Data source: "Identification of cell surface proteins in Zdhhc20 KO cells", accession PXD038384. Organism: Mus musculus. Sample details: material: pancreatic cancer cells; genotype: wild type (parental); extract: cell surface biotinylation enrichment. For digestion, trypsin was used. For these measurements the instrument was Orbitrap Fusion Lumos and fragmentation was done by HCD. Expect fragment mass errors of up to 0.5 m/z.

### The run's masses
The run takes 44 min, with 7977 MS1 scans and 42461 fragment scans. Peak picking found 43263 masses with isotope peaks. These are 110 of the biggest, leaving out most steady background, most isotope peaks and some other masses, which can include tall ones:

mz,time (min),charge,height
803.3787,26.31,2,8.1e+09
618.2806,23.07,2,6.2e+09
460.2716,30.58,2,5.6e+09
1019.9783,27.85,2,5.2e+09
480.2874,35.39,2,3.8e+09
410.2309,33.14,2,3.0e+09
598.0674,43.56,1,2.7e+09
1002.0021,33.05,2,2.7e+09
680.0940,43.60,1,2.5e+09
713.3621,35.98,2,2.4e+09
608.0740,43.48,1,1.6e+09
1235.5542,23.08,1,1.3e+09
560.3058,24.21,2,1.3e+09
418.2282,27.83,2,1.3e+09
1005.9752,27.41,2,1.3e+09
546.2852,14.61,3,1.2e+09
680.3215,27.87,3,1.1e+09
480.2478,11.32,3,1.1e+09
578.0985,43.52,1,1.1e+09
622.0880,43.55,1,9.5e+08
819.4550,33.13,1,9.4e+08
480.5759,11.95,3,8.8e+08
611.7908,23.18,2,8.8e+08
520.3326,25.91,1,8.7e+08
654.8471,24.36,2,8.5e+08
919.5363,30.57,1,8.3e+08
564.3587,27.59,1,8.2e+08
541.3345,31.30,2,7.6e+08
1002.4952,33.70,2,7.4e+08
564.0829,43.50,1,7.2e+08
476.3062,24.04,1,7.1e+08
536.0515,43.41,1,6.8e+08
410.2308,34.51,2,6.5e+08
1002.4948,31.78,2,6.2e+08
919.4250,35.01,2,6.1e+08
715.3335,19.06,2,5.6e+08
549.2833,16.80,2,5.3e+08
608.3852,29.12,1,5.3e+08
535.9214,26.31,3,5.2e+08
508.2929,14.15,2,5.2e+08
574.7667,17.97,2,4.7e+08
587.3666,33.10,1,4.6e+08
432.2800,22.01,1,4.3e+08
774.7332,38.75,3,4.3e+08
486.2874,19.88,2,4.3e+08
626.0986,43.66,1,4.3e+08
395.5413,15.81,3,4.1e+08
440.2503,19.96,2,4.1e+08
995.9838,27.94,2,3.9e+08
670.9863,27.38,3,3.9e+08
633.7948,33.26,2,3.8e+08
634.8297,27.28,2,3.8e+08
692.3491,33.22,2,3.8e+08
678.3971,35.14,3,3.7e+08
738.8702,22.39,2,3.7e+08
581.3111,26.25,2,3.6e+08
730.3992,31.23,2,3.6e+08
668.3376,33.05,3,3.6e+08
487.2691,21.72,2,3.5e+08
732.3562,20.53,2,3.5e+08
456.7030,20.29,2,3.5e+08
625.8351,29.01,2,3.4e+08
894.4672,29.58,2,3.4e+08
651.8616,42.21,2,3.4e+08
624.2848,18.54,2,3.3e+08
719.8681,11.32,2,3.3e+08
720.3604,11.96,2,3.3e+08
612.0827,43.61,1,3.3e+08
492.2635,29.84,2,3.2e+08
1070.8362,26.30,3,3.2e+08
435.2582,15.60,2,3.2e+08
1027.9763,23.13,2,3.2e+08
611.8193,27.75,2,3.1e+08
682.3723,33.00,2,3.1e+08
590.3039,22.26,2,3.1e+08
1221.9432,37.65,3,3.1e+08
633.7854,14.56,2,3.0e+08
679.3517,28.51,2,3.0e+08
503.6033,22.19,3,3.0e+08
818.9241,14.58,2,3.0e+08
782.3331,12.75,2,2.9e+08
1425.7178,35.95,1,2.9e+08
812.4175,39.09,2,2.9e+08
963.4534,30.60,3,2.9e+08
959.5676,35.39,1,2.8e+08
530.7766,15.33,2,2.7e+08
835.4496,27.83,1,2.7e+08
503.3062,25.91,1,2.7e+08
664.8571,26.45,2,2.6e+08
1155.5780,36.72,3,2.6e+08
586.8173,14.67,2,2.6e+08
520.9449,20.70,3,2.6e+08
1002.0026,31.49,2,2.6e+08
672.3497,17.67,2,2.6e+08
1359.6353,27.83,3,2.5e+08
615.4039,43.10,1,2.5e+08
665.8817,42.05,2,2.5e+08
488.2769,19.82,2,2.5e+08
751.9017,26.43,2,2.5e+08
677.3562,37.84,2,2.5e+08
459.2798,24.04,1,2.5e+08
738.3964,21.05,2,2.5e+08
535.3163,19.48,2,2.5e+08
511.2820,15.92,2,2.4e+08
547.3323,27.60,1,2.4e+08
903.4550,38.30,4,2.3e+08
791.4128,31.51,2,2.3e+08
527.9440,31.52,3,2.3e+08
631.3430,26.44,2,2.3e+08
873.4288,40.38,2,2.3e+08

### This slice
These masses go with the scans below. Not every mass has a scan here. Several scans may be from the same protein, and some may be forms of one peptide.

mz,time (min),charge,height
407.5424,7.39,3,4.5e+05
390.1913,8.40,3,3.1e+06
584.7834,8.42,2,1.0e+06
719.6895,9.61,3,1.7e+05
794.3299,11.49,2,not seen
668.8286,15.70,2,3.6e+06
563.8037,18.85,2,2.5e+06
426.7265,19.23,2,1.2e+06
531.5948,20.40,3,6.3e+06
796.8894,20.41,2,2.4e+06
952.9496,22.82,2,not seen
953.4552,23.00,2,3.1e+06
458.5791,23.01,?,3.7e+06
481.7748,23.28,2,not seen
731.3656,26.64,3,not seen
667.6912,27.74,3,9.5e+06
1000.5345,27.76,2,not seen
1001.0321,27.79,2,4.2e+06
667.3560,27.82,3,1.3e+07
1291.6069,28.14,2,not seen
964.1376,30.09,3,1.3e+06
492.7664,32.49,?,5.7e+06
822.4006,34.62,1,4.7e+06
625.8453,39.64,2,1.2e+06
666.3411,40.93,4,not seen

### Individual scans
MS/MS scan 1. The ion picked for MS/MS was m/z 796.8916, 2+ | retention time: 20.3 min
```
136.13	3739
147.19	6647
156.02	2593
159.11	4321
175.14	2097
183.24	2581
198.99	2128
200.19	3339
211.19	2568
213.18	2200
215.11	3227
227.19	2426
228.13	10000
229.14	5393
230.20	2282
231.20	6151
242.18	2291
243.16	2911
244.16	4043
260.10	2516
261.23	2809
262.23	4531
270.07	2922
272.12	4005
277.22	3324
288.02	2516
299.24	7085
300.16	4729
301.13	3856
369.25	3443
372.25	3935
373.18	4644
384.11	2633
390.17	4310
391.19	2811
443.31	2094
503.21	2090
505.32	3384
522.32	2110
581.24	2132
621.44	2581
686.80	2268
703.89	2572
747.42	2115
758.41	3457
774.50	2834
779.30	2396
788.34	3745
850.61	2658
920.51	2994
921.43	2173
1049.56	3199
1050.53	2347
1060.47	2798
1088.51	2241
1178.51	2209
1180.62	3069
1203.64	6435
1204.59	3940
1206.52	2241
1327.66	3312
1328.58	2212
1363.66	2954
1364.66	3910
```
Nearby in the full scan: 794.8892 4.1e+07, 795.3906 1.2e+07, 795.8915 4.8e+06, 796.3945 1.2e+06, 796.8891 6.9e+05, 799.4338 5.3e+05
What it could be:
- WTVYREPGVDQDK (0.99)
Protein: Discoidin, CUB and LCCL domain-containing protein 2 (Dcbld2, Q91ZV3)
Peak labels: y1 +K = 147.19; y2 +D = 262.23; y3 +Q = 390.17; y4 +D = 505.32; y7 +PGV = 758.41; y10 +YRE = 1206.52; y12²⁺ +TV = 703.89; b9 = 1088.51; b10 +D = 1203.64; b2-H2O = 270.07; b3-H2O = 369.25; a2 = 260.10; a4 or y9²⁺ = 522.32; prec-H2O²⁺ = 788.34; imm. Y = 136.13; b10 13C = 1204.59

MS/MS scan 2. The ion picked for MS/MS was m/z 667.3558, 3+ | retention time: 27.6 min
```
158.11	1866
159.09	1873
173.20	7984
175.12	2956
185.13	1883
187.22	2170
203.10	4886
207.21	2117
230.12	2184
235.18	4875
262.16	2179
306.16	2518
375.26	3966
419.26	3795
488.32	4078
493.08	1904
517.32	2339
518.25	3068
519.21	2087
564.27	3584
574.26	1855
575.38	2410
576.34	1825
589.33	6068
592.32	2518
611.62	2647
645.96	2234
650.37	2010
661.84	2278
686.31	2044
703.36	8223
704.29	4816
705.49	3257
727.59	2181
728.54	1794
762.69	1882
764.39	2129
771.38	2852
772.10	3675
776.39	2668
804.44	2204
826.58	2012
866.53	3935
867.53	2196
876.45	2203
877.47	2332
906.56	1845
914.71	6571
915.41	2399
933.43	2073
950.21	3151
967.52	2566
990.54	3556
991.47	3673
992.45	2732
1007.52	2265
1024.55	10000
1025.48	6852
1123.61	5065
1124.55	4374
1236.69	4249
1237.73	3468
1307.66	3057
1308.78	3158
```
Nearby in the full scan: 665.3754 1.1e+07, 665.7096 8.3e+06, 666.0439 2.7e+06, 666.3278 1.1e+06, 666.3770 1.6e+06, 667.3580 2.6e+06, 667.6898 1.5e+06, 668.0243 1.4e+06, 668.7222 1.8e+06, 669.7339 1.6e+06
What it could be:
- TAGTQPHALVGTYNTLLSR (0.99)
Protein: Discoidin, CUB and LCCL domain-containing protein 2 (Dcbld2, Q91ZV3)
Peak labels: y1 +R = 175.12; y2 +S = 262.16; y3 +L = 375.26; y4 +L = 488.32; y5 +T = 589.33; y6 +N = 703.36; y7 +Y = 866.53; y8 +T = 967.52; y9 +G = 1024.55; y10 +V = 1123.61; y11 +L = 1236.69; y12 +A = 1307.66; y14²⁺ +PH = 771.38; y17²⁺ +GTQ = 914.71; y18²⁺ +A = 950.21; b2 +TA = 173.20; b3 +G = 230.12; b8 = 764.39; b9 +L = 877.47; b11²⁺ +VG = 517.32; y1-NH3 = 158.11; y6-NH3 = 686.31; y9-NH3 = 1007.52; y15-H2O²⁺ = 826.58; b16-H2O²⁺ = 804.44; y6 13C = 704.29; y7 13C = 867.53; y9 13C = 1025.48; y10 13C = 1124.55; y11 13C = 1237.73; y12 13C = 1308.78

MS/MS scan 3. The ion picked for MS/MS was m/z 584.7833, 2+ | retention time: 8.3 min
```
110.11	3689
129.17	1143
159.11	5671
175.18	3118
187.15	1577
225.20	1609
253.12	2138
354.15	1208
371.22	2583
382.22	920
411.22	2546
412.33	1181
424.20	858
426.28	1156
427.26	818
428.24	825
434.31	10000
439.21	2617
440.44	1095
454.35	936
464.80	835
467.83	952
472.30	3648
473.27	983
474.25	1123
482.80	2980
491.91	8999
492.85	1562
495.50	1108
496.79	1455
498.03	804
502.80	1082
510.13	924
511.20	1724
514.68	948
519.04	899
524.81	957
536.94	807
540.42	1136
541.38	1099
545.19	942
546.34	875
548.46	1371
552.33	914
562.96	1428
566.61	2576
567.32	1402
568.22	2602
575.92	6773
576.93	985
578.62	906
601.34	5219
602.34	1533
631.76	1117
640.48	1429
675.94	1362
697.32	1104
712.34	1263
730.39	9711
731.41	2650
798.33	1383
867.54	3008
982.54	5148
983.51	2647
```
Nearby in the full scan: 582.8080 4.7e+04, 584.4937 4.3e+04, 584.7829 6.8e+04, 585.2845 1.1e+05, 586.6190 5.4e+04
What it could be:
- SVDHEETPVR (0.99)
Protein: Discoidin, CUB and LCCL domain-containing protein 2 (Dcbld2, Q91ZV3)
Peak labels: y1 +R = 175.18; y3 +PV = 371.22; y4 +T = 472.30; y5 +E = 601.34; y6 +E = 730.39; y7 +H = 867.54; y7²⁺ = 434.31; y8 +D = 982.54; y8²⁺ = 491.91; b2 +SV = 187.15; b4 +DH = 439.21; b5 +E = 568.22; b6 +E = 697.32; b7 +T = 798.33; y6-H2O = 712.34; a2 = 159.11; a4 = 411.22; prec-H2O²⁺ = 575.92; imm. H = 110.11; y4 13C = 473.27; y5 13C = 602.34; y6 13C = 731.41; y8 13C = 983.51

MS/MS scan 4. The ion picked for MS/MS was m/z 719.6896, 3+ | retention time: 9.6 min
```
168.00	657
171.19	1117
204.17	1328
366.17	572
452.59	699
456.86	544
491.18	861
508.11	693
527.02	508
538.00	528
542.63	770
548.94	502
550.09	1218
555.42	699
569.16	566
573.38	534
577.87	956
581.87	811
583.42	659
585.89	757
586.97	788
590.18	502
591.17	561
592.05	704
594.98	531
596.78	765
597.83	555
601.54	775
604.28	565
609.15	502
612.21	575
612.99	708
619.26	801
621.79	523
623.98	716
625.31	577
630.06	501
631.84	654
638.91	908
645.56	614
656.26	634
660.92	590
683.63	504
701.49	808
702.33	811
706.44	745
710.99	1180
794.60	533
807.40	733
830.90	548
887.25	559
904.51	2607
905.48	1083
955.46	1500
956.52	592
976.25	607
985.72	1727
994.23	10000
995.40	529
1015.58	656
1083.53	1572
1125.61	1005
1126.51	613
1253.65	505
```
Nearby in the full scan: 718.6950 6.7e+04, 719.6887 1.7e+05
What it could be:
- AVGGGARPQESDQPTSQGSVTK (0.99)
Protein: ATP-binding cassette sub-family A member 7 (Abca7, Q91V24)
Peak labels: y5 = 491.18; y7 +SQ = 706.44; y8 +T = 807.40; y9 +P = 904.51; y20²⁺ = 994.23; b2 +AV = 171.19; b9 = 794.60; b12 +ESD = 1125.61; b13 +Q = 1253.65; b20²⁺ = 955.46; y10-NH3 = 1015.58; y6 or y18-H2O³⁺ = 619.26; b12 13C = 1126.51

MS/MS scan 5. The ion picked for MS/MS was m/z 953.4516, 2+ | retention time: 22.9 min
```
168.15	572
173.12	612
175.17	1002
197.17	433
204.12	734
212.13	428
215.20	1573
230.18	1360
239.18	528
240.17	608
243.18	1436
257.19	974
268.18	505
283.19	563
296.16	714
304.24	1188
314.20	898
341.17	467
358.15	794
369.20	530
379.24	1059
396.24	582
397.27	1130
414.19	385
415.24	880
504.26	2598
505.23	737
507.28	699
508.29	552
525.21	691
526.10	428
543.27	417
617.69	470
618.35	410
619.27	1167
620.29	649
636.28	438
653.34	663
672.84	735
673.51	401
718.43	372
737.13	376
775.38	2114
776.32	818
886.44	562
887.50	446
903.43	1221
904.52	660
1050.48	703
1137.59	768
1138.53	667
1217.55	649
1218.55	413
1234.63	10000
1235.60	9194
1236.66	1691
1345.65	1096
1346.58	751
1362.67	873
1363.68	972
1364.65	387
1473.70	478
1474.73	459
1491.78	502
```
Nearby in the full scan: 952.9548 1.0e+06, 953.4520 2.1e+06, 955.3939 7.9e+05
What it could be:
- ELATQQPSFQGVDAEER via the M+1 peak (0.95)
Protein: Leucine-rich repeat-containing protein 66 (Lrrc66, Q8K0B3)
Peak labels: y1 +R = 175.17; y2 +E = 304.24; y4 +AE = 504.26; y5 +D = 619.27; y6 +V = 718.43; y7 +G = 775.38; y8 +Q = 903.43; y9 +F = 1050.48; y10 +S = 1137.59; y11 +P = 1234.63; y12 +Q = 1362.67; b2 +EL = 243.18; b3 +A = 314.20; b4 +T = 415.24; b5 +Q = 543.27; y8-NH3 = 886.44; y11-NH3 = 1217.55; y12-NH3 = 1345.65; y13-NH3 = 1473.70; b3-H2O = 296.16; b4-H2O = 397.27; b5-H2O = 525.21; b6-H2O = 653.34; a2 = 215.20; y4 13C = 505.23; y7 13C = 776.32; y8 13C = 904.52; y10 13C = 1138.53; y11-NH3 13C = 1218.55; y11 13C = 1235.60; y12-NH3 13C = 1346.58; y13-NH3 13C = 1474.73

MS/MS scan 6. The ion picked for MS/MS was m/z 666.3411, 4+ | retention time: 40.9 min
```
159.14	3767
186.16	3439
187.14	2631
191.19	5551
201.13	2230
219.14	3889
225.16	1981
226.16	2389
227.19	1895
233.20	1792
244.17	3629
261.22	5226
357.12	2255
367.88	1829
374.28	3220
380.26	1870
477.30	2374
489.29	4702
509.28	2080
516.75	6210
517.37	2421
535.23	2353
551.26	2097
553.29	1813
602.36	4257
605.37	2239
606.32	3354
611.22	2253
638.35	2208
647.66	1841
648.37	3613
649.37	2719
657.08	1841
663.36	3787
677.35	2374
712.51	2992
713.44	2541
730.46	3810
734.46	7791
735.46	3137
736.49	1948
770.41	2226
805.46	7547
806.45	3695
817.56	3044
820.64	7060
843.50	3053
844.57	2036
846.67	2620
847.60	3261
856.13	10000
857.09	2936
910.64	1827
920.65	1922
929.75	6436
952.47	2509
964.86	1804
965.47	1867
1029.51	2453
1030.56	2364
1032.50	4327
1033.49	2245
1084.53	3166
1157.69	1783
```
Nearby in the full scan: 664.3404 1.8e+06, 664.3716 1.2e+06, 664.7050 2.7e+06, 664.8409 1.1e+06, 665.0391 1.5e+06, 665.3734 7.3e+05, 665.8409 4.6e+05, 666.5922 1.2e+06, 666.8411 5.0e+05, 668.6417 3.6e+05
What it could be:
- KPGPPWAAFATDEHQWLQIDLNK (0.99)
Protein: Discoidin, CUB and LCCL domain-containing protein 2 (Dcbld2, Q91ZV3)
Peak labels: y2 +NK = 261.22; y3 +L = 374.28; y4 +D = 489.29; y5 +I = 602.36; y6 +Q = 730.46; y7 +L = 843.50; y8 +W = 1029.51; y9 +Q = 1157.69; y11²⁺ +EH = 712.51; y13²⁺ +TD = 820.64; y14²⁺ +A = 856.13; y15²⁺ +F = 929.75; y16²⁺ +A = 965.47; b2 +KP = 226.16; b4 +GP = 380.26; b5 +P = 477.30; b6 +W = 663.36; b7 +A = 734.46; b7²⁺ = 367.88; b8 +A = 805.46; b9 +F = 952.47; b15²⁺ = 817.56; b16²⁺ +W = 910.64; y15-H2O²⁺ = 920.65; imm. W = 159.14; b7 13C = 735.46; b8 13C = 806.45; y7 13C = 844.57

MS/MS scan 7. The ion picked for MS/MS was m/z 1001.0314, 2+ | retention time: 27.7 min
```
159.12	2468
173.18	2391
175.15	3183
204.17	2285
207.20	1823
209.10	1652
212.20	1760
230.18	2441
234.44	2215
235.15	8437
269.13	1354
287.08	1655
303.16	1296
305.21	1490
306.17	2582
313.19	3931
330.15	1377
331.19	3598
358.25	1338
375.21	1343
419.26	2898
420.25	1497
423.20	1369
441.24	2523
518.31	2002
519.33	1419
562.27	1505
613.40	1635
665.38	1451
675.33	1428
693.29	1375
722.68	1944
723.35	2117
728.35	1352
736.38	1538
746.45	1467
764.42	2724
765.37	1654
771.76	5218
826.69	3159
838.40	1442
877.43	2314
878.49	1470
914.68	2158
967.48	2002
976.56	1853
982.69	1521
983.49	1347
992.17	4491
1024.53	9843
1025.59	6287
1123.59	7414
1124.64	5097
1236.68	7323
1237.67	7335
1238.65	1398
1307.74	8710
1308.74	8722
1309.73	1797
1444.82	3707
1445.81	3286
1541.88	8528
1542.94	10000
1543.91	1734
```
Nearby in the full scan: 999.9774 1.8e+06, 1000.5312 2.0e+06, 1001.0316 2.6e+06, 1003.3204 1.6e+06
What it could be:
- TAGTQPHALVGTYNTLLSR via the M+1 peak (0.99)
Protein: Discoidin, CUB and LCCL domain-containing protein 2 (Dcbld2, Q91ZV3)
Peak labels: y1 +R = 175.15; y3 +LS = 375.21; y8 = 967.48; y9 +G = 1024.53; y10 +V = 1123.59; y10²⁺ = 562.27; y11 +L = 1236.68; y12 +A = 1307.74; y13 +H = 1444.82; y14 +P = 1541.88; y14²⁺ = 771.76; y17²⁺ +GTQ = 914.68; b2 +TA = 173.18; b3 +G = 230.18; b4 +T = 331.19; b7 +QPH = 693.29; b8 +A = 764.42; b9 +L = 877.43; b10 +V = 976.56; y3-NH3 = 358.25; b3-H2O = 212.20; b4-H2O = 313.19; b5-H2O = 441.24; b7-H2O = 675.33; b8-H2O = 746.45; a4 = 303.16; a7 = 665.38; a8 = 736.38; b8 13C = 765.37; b9 13C = 878.49; y9 13C = 1025.59; y10 13C = 1124.64; y12 13C = 1308.74; y13 13C = 1445.81; y14 13C = 1542.94

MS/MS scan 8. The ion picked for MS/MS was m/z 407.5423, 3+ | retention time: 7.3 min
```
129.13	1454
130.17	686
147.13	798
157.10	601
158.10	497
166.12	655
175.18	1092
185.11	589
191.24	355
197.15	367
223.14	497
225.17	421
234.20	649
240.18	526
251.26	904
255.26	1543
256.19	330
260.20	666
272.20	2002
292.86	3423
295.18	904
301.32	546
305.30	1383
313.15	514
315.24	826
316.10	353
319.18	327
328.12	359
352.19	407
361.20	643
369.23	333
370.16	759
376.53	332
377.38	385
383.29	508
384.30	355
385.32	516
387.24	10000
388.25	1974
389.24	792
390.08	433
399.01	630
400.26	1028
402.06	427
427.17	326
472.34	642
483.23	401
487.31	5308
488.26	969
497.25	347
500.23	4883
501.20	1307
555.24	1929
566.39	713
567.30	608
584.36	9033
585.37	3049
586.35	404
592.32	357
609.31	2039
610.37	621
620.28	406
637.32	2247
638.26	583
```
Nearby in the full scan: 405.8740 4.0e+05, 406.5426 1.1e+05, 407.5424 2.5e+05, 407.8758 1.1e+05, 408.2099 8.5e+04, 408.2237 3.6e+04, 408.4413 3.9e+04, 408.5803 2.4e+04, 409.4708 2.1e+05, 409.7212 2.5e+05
What it could be:
- RDDLHPSQPR (0.99)
Protein: Leucine-rich repeat-containing protein 66 (Lrrc66, Q8K0B3)
Peak labels: y1 +R = 175.18; y3 +QP = 400.26; y4 +S = 487.31; y5 +P = 584.36; y5²⁺ = 292.86; y6²⁺ +H = 361.20; b3 +RDD = 387.24; b4 +L = 500.23; b5 +H = 637.32; y3-NH3 = 383.29; b3-H2O = 369.23; b3-NH3 = 370.16; b4-NH3 = 483.23; a1 = 129.13; y2-NH3 or b2-NH3 = 255.26; y2 or b2 = 272.20; b3 13C = 388.25; y4 13C = 488.26; b4 13C = 501.20; y5 13C = 585.37; b5 13C = 638.26

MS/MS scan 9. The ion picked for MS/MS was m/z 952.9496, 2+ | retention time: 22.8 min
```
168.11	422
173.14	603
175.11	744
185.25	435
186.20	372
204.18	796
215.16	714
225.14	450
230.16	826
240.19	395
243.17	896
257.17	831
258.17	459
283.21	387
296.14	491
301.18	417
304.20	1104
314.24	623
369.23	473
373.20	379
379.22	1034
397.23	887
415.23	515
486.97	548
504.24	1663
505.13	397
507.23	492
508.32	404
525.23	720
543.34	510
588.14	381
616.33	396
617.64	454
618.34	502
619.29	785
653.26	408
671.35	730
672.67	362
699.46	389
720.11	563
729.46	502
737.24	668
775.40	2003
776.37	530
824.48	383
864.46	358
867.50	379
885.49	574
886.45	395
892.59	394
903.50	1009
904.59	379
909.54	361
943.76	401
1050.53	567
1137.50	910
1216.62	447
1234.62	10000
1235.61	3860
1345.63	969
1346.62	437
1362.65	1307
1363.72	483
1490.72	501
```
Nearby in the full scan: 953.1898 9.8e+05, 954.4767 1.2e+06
What it could be:
- ELATQQPSFQGVDAEER (0.99)
Protein: Leucine-rich repeat-containing protein 66 (Lrrc66, Q8K0B3)
Peak labels: y1 +R = 175.11; y2 +E = 304.20; y4 +AE = 504.24; y5 +D = 619.29; y7 +GV = 775.40; y8 +Q = 903.50; y9 +F = 1050.53; y10 +S = 1137.50; y11 +P = 1234.62; y12 +Q = 1362.65; y13 +Q = 1490.72; b2 +EL = 243.17; b3 +A = 314.24; b5 +TQ = 543.34; b6 +Q = 671.35; y8-H2O = 885.49; y11-H2O = 1216.62; y12-NH3 = 1345.63; b2-H2O = 225.14; b3-H2O = 296.14; b4-H2O = 397.23; b5-H2O = 525.23; b6-H2O = 653.26; a2 = 215.16; y4 13C = 505.13; y7 13C = 776.37; y8 13C = 904.59; y11 13C = 1235.61; y12-NH3 13C = 1346.62; y12 13C = 1363.72

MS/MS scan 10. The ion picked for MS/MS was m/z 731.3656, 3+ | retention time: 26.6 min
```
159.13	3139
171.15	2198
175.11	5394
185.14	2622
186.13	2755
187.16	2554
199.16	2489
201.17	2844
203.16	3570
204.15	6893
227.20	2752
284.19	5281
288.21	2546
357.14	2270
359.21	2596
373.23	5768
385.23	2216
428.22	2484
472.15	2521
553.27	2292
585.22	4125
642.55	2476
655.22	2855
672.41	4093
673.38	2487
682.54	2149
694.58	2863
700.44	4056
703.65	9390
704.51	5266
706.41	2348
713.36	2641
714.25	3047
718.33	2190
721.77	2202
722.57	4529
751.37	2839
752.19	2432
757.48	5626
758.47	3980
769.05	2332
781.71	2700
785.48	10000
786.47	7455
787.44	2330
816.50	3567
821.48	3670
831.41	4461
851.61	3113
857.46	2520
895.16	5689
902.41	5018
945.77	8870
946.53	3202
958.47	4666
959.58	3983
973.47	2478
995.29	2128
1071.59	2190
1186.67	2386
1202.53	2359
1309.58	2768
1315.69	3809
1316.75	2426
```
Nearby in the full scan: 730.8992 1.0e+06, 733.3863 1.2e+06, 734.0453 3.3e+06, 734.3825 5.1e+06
What it could be:
- DSVTSAESVEDLTSQRIPEK via the M+1 peak (0.99)
Protein: Leucine-rich repeat-containing protein 66 (Lrrc66, Q8K0B3)
Peak labels: y3 +PEK = 373.23; y5 +RI = 642.55; y7 +SQ = 857.46; y9 +LT = 1071.59; y10 +D = 1186.67; y11 +E = 1315.69; y13²⁺ +SV = 751.37; y15²⁺ +AE = 851.61; y16²⁺ +S = 895.16; y17²⁺ +T = 945.77; y18²⁺ +V = 995.29; b2 +DS = 203.16; b2-H2O = 185.14; b4-H2O = 385.23; b5-H2O = 472.15; a2 = 175.11; y8 or b18²⁺ = 958.47; y11 13C = 1316.75

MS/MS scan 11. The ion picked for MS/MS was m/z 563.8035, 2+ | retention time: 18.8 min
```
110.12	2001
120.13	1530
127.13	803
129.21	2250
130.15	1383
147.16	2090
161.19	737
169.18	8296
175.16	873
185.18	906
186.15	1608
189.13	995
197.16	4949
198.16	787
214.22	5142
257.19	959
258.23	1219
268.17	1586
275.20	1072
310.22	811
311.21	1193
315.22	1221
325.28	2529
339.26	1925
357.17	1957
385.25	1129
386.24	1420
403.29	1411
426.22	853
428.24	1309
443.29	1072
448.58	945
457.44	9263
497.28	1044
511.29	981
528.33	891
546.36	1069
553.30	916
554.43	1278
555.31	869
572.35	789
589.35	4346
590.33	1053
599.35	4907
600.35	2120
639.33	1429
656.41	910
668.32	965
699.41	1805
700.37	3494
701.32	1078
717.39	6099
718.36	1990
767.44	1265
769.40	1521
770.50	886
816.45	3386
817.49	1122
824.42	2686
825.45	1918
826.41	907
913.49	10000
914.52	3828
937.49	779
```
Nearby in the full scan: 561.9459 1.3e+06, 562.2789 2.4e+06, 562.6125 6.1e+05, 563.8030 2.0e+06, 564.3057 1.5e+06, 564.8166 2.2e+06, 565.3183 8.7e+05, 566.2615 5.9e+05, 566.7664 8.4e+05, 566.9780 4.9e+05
What it could be:
- VNPVQWQQK (0.99)
Protein: Discoidin, CUB and LCCL domain-containing protein 2 (Dcbld2, Q91ZV3)
Peak labels: y1 +K = 147.16; y2 +Q = 275.20; y3 +Q = 403.29; y4 +W = 589.35; y5 +Q = 717.39; y6 +V = 816.45; y7 +P = 913.49; y7²⁺ = 457.44; b2 +VN = 214.22; b3 +P = 311.21; y2-H2O = 257.19; y3-H2O = 385.25; y3-NH3 = 386.24; y4-NH3 = 572.35; y5-NH3 = 700.37; b2-NH3 = 197.16; a2 = 186.15; y4 13C = 590.33; y5-NH3 13C = 701.32; y5 13C = 718.36; y6 13C = 817.49; y7 13C = 914.52

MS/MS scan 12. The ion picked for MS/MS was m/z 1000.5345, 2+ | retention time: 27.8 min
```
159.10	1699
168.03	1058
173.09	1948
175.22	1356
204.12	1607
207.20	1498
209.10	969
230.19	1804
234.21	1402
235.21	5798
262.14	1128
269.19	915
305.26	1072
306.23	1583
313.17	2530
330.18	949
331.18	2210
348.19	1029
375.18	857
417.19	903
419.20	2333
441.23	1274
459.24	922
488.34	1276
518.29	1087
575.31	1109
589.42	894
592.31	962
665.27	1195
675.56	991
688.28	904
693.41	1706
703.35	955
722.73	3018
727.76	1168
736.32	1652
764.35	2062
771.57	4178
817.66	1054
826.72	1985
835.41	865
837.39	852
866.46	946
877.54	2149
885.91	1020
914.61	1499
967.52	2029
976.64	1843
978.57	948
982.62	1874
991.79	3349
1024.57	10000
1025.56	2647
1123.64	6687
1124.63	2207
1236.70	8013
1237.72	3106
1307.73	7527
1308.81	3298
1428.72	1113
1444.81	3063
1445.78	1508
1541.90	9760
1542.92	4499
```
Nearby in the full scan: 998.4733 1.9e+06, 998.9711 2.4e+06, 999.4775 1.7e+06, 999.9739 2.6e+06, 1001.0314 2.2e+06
Same neutral mass as scan 2, at another charge and at about the same time. The peaks in common include scan 2's y7, y8, y9, y10, y11, y12, y14²⁺ and y17²⁺.
What it could be:
- TAGTQPHALVGTYNTLLSR (0.99)
Protein: Discoidin, CUB and LCCL domain-containing protein 2 (Dcbld2, Q91ZV3)
Peak labels: y1 +R = 175.22; y2 +S = 262.14; y3 +L = 375.18; y4 +L = 488.34; y5 +T = 589.42; y6 +N = 703.35; y7 +Y = 866.46; y8 +T = 967.52; y9 +G = 1024.57; y10 +V = 1123.64; y11 +L = 1236.70; y12 +A = 1307.73; y13 +H = 1444.81; y13²⁺ = 722.73; y14 +P = 1541.90; y14²⁺ = 771.57; y15²⁺ +Q = 835.41; y16²⁺ +T = 885.91; y17²⁺ +G = 914.61; b2 +TA = 173.09; b3 +G = 230.19; b4 +T = 331.18; b5 +Q = 459.24; b7 +PH = 693.41; b8 +A = 764.35; b9 +L = 877.54; b10 +V = 976.64; b4-H2O = 313.17; b5-H2O = 441.23; a7 = 665.27; a8 = 736.32; prec-H2O²⁺ = 991.79; y9 13C = 1025.56; y10 13C = 1124.63; y11 13C = 1237.72; y12 13C = 1308.81; y13 13C = 1445.78; y14 13C = 1542.92

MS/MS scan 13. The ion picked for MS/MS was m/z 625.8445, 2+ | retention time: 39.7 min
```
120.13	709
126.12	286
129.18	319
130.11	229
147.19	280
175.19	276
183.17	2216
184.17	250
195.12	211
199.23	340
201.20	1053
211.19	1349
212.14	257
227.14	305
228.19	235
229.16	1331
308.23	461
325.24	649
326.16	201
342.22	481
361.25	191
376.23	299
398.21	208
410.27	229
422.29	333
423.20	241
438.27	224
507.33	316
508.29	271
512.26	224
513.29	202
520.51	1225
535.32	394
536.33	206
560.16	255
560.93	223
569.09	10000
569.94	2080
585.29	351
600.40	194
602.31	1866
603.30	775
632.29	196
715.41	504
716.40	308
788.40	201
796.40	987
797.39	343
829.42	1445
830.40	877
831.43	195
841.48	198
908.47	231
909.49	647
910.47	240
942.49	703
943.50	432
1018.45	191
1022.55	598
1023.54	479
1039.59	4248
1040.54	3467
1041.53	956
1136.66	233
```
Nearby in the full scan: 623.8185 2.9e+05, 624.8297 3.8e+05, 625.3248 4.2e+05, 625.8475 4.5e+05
What it could be:
- VELLGCQFTLK (0.90)
Protein: Discoidin, CUB and LCCL domain-containing protein 2 (Dcbld2, Q91ZV3)
Peak labels: y1 +K = 147.19; y3 +TL = 361.25; y4 +F = 508.29; y7 +GCQ = 796.40; y8 +L = 909.49; y9 +L = 1022.55; b2 +VE = 229.16; b3 +L = 342.22; b5 +LG = 512.26; y1-H2O = 129.18; b2-H2O = 211.19; a2 = 201.20; a7 = 715.41; imm. F = 120.13; y7 13C = 797.39; y8 13C = 910.47; y9 13C = 1023.54

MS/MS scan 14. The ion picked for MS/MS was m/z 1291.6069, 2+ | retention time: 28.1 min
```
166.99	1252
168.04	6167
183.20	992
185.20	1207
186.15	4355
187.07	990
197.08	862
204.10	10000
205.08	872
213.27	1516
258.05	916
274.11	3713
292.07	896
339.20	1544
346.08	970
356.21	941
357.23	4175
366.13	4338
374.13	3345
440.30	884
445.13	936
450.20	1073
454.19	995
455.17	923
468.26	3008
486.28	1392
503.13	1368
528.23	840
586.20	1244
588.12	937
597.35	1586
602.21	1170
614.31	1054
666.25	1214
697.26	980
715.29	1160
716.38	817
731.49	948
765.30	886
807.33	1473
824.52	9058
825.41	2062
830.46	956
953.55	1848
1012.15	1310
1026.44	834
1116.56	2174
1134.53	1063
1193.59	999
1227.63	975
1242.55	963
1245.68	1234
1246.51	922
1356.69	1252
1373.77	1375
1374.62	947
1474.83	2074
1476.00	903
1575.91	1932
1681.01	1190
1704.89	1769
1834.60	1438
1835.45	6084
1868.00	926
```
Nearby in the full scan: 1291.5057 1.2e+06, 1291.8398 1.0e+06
What it could be:
- IVEDEEYETTQEYEPIQEPIK (0.99)
Protein: Pro-neuregulin-1, membrane-bound isoform (Nrg1, Q6DR98)
Peak labels: y3 +PIK = 357.23; y4 +E = 486.28; y5 +Q = 614.31; y7 +PI = 824.52; y8 +E = 953.55; y9 +Y = 1116.56; y10 +E = 1245.68; y11 +Q = 1373.77; y12 +T = 1474.83; y13 +T = 1575.91; y14 +E = 1704.89; y15 +Y = 1868.00; b2 +IV = 213.27; b5 +EDE = 586.20; b6 +E = 715.29; y3-H2O = 339.20; y4-H2O = 468.26; y5-NH3 = 597.35; y10-H2O = 1227.63; y11-NH3 = 1356.69; b6-H2O = 697.26; a2 = 185.20; y7 13C = 825.41; y10 13C = 1246.51; y11 13C = 1374.62; y12 13C = 1476.00

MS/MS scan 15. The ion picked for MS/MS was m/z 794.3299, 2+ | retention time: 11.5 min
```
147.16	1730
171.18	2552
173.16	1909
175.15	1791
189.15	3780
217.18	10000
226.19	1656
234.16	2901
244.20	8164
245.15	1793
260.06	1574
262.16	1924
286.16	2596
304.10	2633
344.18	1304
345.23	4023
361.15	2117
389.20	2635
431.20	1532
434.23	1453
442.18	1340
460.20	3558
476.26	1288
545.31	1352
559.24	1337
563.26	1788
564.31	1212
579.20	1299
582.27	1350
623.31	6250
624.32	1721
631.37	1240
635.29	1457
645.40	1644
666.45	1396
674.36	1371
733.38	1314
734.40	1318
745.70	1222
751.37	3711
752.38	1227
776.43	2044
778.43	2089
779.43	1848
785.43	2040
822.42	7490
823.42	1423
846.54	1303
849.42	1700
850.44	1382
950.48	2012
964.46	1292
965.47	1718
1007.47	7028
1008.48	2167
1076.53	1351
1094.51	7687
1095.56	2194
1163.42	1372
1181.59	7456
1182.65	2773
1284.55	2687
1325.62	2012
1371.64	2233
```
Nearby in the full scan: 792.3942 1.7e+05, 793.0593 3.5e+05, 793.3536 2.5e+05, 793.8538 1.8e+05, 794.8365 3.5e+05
What it could be:
- TDSCSSGQAQYDTPK (0.99)
Protein: Discoidin, CUB and LCCL domain-containing protein 2 (Dcbld2, Q91ZV3)
Peak labels: y1 +K = 147.16; y2 +P = 244.20; y3 +T = 345.23; y4 +D = 460.20; y5 +Y = 623.31; y6 +Q = 751.37; y7 +A = 822.42; y8 +Q = 950.48; y9 +G = 1007.47; y10 +S = 1094.51; y11 +S = 1181.59; y12 +C = 1284.55; y13 +S = 1371.64; b2 +TD = 217.18; b3 +S = 304.10; b10 = 965.47; y2-H2O = 226.19; y6-H2O = 733.38; y10-H2O = 1076.53; b3-H2O = 286.16; b4-H2O = 389.20; b6-H2O = 563.26; a2 = 189.15; prec-H2O²⁺ = 785.43; y5 13C = 624.32; y6 13C = 752.38; y7 13C = 823.42; y9 13C = 1008.48; y10 13C = 1095.56; y11 13C = 1182.65

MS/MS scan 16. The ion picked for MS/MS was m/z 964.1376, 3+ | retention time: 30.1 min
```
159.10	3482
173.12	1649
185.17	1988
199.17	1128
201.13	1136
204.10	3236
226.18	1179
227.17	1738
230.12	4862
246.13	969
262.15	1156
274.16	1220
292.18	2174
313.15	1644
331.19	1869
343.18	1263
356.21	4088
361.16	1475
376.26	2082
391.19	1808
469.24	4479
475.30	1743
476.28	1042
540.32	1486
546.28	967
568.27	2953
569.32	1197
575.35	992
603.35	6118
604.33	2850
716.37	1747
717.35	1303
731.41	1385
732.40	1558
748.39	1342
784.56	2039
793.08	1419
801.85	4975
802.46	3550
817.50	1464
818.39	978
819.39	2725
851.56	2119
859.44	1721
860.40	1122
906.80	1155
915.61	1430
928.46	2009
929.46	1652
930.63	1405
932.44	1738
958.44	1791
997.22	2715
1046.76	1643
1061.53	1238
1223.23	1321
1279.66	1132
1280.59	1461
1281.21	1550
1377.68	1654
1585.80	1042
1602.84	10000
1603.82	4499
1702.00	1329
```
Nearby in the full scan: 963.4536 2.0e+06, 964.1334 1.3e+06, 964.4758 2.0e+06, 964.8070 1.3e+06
What it could be:
- SAATPEELVYQVPQSTQELSGAGRDEK (0.99)
Protein: Discoidin, CUB and LCCL domain-containing protein 2 (Dcbld2, Q91ZV3)
Peak labels: y3 +DEK = 391.19; y4²⁺ +R = 274.16; y5 +G = 604.33; y7 +GA = 732.40; y8 +S = 819.39; y9 +L = 932.44; y13 = 1377.68; y15 +PQ = 1602.84; y15²⁺ = 801.85; y16³⁺ +V = 568.27; y18²⁺ +YQ = 997.22; y19²⁺ +V = 1046.76; y23²⁺ = 1280.59; b2 +SA = 159.10; b3 +A = 230.12; b4 +T = 331.19; y15-NH3 = 1585.80; y15-H2O²⁺ = 793.08; y22-H2O²⁺ = 1223.23; b4-H2O = 313.15; b14-H2O²⁺ = 748.39; y16²⁺ or b16²⁺ = 851.56; y17²⁺ or b17²⁺ = 915.61; y10 or b10 = 1061.53; y16 or b16 = 1702.00; prec-H2O³⁺ = 958.44; y15 13C = 1603.82

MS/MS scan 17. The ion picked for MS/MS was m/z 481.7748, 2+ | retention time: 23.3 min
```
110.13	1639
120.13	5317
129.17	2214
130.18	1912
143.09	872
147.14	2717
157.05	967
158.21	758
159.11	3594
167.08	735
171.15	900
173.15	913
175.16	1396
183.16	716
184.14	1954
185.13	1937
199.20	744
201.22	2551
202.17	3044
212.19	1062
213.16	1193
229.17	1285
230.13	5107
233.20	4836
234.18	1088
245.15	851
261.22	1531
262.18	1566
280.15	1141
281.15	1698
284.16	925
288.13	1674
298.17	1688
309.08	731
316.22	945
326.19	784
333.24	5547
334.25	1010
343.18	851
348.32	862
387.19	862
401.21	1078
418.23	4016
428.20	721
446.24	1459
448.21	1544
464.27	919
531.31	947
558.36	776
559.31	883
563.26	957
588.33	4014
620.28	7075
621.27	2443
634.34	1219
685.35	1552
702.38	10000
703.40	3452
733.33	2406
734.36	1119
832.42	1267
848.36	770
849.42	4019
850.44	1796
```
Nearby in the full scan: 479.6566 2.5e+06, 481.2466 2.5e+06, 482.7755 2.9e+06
What it could be:
- IFNGIGVSR (0.99)
Protein: Discoidin, CUB and LCCL domain-containing protein 2 (Dcbld2, Q91ZV3)
Peak labels: y1 +R = 175.16; y2 +S = 262.18; y4 +GV = 418.23; y5 +I = 531.31; y6 +G = 588.33; y7 +N = 702.38; y8 +F = 849.42; b2 +IF = 261.22; y1-H2O = 157.05; y2-NH3 = 245.15; y4-NH3 = 401.21; y7-NH3 = 685.35; y8-NH3 = 832.42; a2 = 233.20; imm. F = 120.13; y7 13C = 703.40; y8 13C = 850.44

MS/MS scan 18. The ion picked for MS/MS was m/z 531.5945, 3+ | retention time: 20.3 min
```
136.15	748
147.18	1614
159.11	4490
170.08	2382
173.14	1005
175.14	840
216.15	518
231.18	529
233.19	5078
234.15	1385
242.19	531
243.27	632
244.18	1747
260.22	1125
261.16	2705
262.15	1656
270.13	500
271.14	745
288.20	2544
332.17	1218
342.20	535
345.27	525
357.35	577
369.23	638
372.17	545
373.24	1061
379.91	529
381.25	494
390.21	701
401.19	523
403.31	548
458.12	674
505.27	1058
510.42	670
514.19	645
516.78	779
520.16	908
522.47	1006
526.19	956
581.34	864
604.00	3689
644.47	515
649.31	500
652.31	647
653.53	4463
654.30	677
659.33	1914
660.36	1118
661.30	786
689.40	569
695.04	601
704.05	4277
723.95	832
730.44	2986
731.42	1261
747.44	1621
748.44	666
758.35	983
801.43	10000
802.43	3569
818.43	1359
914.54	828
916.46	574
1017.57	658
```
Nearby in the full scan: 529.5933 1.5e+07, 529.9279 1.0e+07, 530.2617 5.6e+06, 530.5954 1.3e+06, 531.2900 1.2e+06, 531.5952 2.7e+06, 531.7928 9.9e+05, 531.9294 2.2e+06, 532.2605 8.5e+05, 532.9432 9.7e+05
The same neutral mass as scan 1, in a different charge state and at about the same time. Recurring here: that scan's y1, y2, y3, y4, y7 and y12²⁺.
What it could be:
- WTVYREPGVDQDK (0.99)
Protein: Discoidin, CUB and LCCL domain-containing protein 2 (Dcbld2, Q91ZV3)
Peak labels: y1 +K = 147.18; y2 +D = 262.15; y3 +Q = 390.21; y4 +D = 505.27; y7 +PGV = 758.35; y7²⁺ = 379.91; y9²⁺ +RE = 522.47; y10²⁺ +Y = 604.00; y11²⁺ +V = 653.53; y12²⁺ +T = 704.05; b2 +WT = 288.20; b12²⁺ = 723.95; y2-H2O = 244.18; y3-H2O = 372.17; y3-NH3 = 373.24; b2-H2O = 270.13; b3-H2O = 369.23; b5-NH3 = 689.40; b6-NH3 = 818.43; a2 = 260.22; imm. Y = 136.15; imm. W = 159.11

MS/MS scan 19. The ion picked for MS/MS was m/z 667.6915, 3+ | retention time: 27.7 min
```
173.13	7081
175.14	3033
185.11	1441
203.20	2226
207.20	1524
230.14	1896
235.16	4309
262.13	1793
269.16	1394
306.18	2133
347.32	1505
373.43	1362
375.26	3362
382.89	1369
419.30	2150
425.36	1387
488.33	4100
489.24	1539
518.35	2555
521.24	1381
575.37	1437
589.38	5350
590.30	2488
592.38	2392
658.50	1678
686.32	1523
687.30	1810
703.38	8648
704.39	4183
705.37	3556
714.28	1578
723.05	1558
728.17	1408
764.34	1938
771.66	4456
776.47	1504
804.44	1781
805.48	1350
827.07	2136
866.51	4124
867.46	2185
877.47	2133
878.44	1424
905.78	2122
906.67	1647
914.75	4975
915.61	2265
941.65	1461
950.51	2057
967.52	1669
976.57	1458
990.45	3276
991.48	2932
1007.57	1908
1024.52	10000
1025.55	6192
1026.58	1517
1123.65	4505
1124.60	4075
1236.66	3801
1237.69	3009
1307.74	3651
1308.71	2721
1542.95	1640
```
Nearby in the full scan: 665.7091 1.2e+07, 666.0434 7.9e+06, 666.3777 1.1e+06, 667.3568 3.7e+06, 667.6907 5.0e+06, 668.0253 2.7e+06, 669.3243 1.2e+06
What it could be:
- TAGTQPHALVGTYNTLLSR via the M+1 peak (0.99)
Protein: Discoidin, CUB and LCCL domain-containing protein 2 (Dcbld2, Q91ZV3)
Peak labels: y1 +R = 175.14; y2 +S = 262.13; y3 +L = 375.26; y4 +L = 488.33; y5 +T = 589.38; y6 +N = 703.38; y7 +Y = 866.51; y8 +T = 967.52; y9 +G = 1024.52; y10 +V = 1123.65; y11 +L = 1236.66; y12 +A = 1307.74; y13²⁺ +H = 723.05; y14²⁺ +P = 771.66; y17²⁺ +GTQ = 914.75; b2 +TA = 173.13; b3 +G = 230.14; b7²⁺ = 347.32; b8 +A = 764.34; b8²⁺ = 382.89; b9 +L = 877.47; b10 +V = 976.57; y6-NH3 = 686.32; y9-NH3 = 1007.57; b16-H2O²⁺ = 804.44; y4 13C = 489.24; y5 13C = 590.30; y6 13C = 704.39; y7 13C = 867.46; b9 13C = 878.44; y9 13C = 1025.55; y11 13C = 1237.69; y12 13C = 1308.71

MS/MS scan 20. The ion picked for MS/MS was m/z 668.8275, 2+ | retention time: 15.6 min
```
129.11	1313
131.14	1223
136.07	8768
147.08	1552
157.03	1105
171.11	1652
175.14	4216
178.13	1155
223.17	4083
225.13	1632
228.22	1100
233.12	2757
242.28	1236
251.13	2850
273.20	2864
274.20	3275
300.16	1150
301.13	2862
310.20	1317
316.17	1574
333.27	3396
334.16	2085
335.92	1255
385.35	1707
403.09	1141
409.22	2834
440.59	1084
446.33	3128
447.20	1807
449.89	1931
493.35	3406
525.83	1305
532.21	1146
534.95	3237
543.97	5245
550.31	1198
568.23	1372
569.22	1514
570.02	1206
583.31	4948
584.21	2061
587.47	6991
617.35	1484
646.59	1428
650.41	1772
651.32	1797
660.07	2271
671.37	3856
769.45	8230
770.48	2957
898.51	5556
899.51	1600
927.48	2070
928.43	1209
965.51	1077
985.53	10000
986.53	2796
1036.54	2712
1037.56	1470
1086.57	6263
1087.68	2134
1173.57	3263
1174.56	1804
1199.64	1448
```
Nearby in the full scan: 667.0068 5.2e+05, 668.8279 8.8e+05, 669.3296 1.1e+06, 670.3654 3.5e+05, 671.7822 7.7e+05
What it could be:
- YSTSEVSHLSAR (0.99)
Protein: Discoidin, CUB and LCCL domain-containing protein 2 (Dcbld2, Q91ZV3)
Peak labels: y1 +R = 175.14; y3 +SA = 333.27; y4 +L = 446.33; y5 +H = 583.31; y6²⁺ +S = 335.92; y7 +V = 769.45; y7²⁺ = 385.35; y8 +E = 898.51; y8²⁺ = 449.89; y9 +S = 985.53; y9²⁺ = 493.35; y10 +T = 1086.57; y10²⁺ = 543.97; y11 +S = 1173.57; y11²⁺ = 587.47; b2 +YS = 251.13; b5 +TSE = 568.23; y2-H2O = 228.22; y3-NH3 = 316.17; b2-H2O = 233.12; b5-H2O = 550.31; a2 = 223.17; prec-H2O²⁺ = 660.07; y5 13C = 584.21; y7 13C = 770.48; y8 13C = 899.51; y9 13C = 986.53; y10 13C = 1087.68; y11 13C = 1174.56

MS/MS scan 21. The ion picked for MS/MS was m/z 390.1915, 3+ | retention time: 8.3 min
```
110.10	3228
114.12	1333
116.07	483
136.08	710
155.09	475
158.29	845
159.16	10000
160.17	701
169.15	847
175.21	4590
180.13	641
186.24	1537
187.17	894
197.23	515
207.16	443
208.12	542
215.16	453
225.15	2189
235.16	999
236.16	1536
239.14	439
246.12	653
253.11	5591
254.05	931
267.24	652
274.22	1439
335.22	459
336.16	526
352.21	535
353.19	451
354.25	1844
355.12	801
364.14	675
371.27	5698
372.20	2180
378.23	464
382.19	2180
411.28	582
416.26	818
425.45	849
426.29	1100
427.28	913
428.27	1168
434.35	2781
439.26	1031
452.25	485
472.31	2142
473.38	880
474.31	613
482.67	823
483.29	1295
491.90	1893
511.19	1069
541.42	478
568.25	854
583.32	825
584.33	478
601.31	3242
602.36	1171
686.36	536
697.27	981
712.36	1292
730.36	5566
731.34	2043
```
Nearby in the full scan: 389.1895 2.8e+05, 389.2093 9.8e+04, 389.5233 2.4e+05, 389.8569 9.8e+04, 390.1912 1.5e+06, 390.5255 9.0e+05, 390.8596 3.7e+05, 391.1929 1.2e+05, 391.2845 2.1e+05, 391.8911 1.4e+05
The same neutral mass as scan 3, in a different charge state and at about the same time. Shared peaks include scan 3's b6, y1, y3, y4, y5, y6, y7²⁺ and y8²⁺.
What it could be:
- SVDHEETPVR (0.99)
Protein: Discoidin, CUB and LCCL domain-containing protein 2 (Dcbld2, Q91ZV3)
Peak labels: y1 +R = 175.21; y2 +V = 274.22; y3 +P = 371.27; y3²⁺ = 186.24; y4 +T = 472.31; y5 +E = 601.31; y6 +E = 730.36; y7²⁺ +H = 434.35; y8²⁺ +D = 491.90; y9²⁺ +V = 541.42; b4 = 439.26; b5 +E = 568.25; b6 +E = 697.27; y3-NH3 = 354.25; b2-H2O = 169.15; a2 = 159.16; imm. H = 110.10; y4 13C = 473.38; y5 13C = 602.36; y6 13C = 731.34

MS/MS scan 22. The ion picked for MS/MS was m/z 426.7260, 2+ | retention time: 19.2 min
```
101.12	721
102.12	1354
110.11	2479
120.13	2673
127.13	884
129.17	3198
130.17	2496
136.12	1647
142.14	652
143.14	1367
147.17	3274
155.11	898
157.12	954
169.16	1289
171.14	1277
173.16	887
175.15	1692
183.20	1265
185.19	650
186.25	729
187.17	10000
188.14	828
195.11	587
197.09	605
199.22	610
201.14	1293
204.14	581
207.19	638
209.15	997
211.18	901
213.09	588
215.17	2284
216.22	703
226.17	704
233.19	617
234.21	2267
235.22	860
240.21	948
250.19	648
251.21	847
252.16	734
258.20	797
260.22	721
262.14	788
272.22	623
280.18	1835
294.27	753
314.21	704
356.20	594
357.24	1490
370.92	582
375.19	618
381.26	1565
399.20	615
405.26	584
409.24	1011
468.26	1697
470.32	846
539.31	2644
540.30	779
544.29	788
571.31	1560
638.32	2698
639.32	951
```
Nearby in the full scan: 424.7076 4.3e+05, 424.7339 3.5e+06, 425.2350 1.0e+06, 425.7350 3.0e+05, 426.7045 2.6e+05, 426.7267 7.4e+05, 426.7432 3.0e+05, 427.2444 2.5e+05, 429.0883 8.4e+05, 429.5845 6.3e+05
What it could be:
- DVVASFSK (0.95)
Protein: Leucine-rich repeat-containing protein 66 (Lrrc66, Q8K0B3)
Peak labels: y1 +K = 147.17; y2 +S = 234.21; y3 +F = 381.26; y4 +S = 468.26; y5 +A = 539.31; y6 +V = 638.32; b2 +DV = 215.17; b3 +V = 314.21; y1-H2O = 129.17; b2-H2O = 197.09; a2 = 187.17; imm. F = 120.13; y5 13C = 540.30; y6 13C = 639.32

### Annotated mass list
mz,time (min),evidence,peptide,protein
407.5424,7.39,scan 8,RDDLHPSQPR,Lrrc66
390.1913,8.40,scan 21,SVDHEETPVR,Dcbld2
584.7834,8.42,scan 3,SVDHEETPVR,Dcbld2
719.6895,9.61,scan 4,AVGGGARPQESDQPTSQGSVTK,Abca7
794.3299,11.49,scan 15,TDSCSSGQAQYDTPK,Dcbld2
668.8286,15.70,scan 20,YSTSEVSHLSAR,Dcbld2
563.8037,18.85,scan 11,VNPVQWQQK,Dcbld2
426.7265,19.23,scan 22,DVVASFSK,Lrrc66
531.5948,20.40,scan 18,WTVYREPGVDQDK,Dcbld2
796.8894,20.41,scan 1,WTVYREPGVDQDK,Dcbld2
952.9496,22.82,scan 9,ELATQQPSFQGVDAEER,Lrrc66
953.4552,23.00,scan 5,ELATQQPSFQGVDAEER via the M+1 peak,Lrrc66
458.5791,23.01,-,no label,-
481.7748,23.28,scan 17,IFNGIGVSR,Dcbld2
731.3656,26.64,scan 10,DSVTSAESVEDLTSQRIPEK via the M+1 peak,Lrrc66
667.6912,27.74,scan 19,TAGTQPHALVGTYNTLLSR via the M+1 peak,Dcbld2
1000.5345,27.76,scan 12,TAGTQPHALVGTYNTLLSR,Dcbld2
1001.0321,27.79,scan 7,TAGTQPHALVGTYNTLLSR via the M+1 peak,Dcbld2
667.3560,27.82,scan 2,TAGTQPHALVGTYNTLLSR,Dcbld2
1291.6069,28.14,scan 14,IVEDEEYETTQEYEPIQEPIK,Nrg1
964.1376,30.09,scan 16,SAATPEELVYQVPQSTQELSGAGRDEK,Dcbld2
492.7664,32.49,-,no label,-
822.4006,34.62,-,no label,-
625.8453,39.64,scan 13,VELLGCQFTLK,Dcbld2
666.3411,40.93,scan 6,KPGPPWAAFATDEHQWLQIDLNK,Dcbld2

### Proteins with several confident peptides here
- Scans 1, 2, 3, 6, 7, 11, 12, 13, 15, 16, 17, 18, 19, 20 and 21: 10 peptides of Discoidin, CUB and LCCL domain-containing protein 2 (Dcbld2, Q91ZV3). These scans cover residues 130-138, 332-354, 389-401, 428-436, 441-451, 582-603, 698-731 and 735-761 of its 769 residues.
- Scans 5, 8, 9, 10 and 22: 4 peptides of Leucine-rich repeat-containing protein 66 (Lrrc66, Q8K0B3). These scans cover residues 570-587, 630-646 and 745-764 of its 872 residues.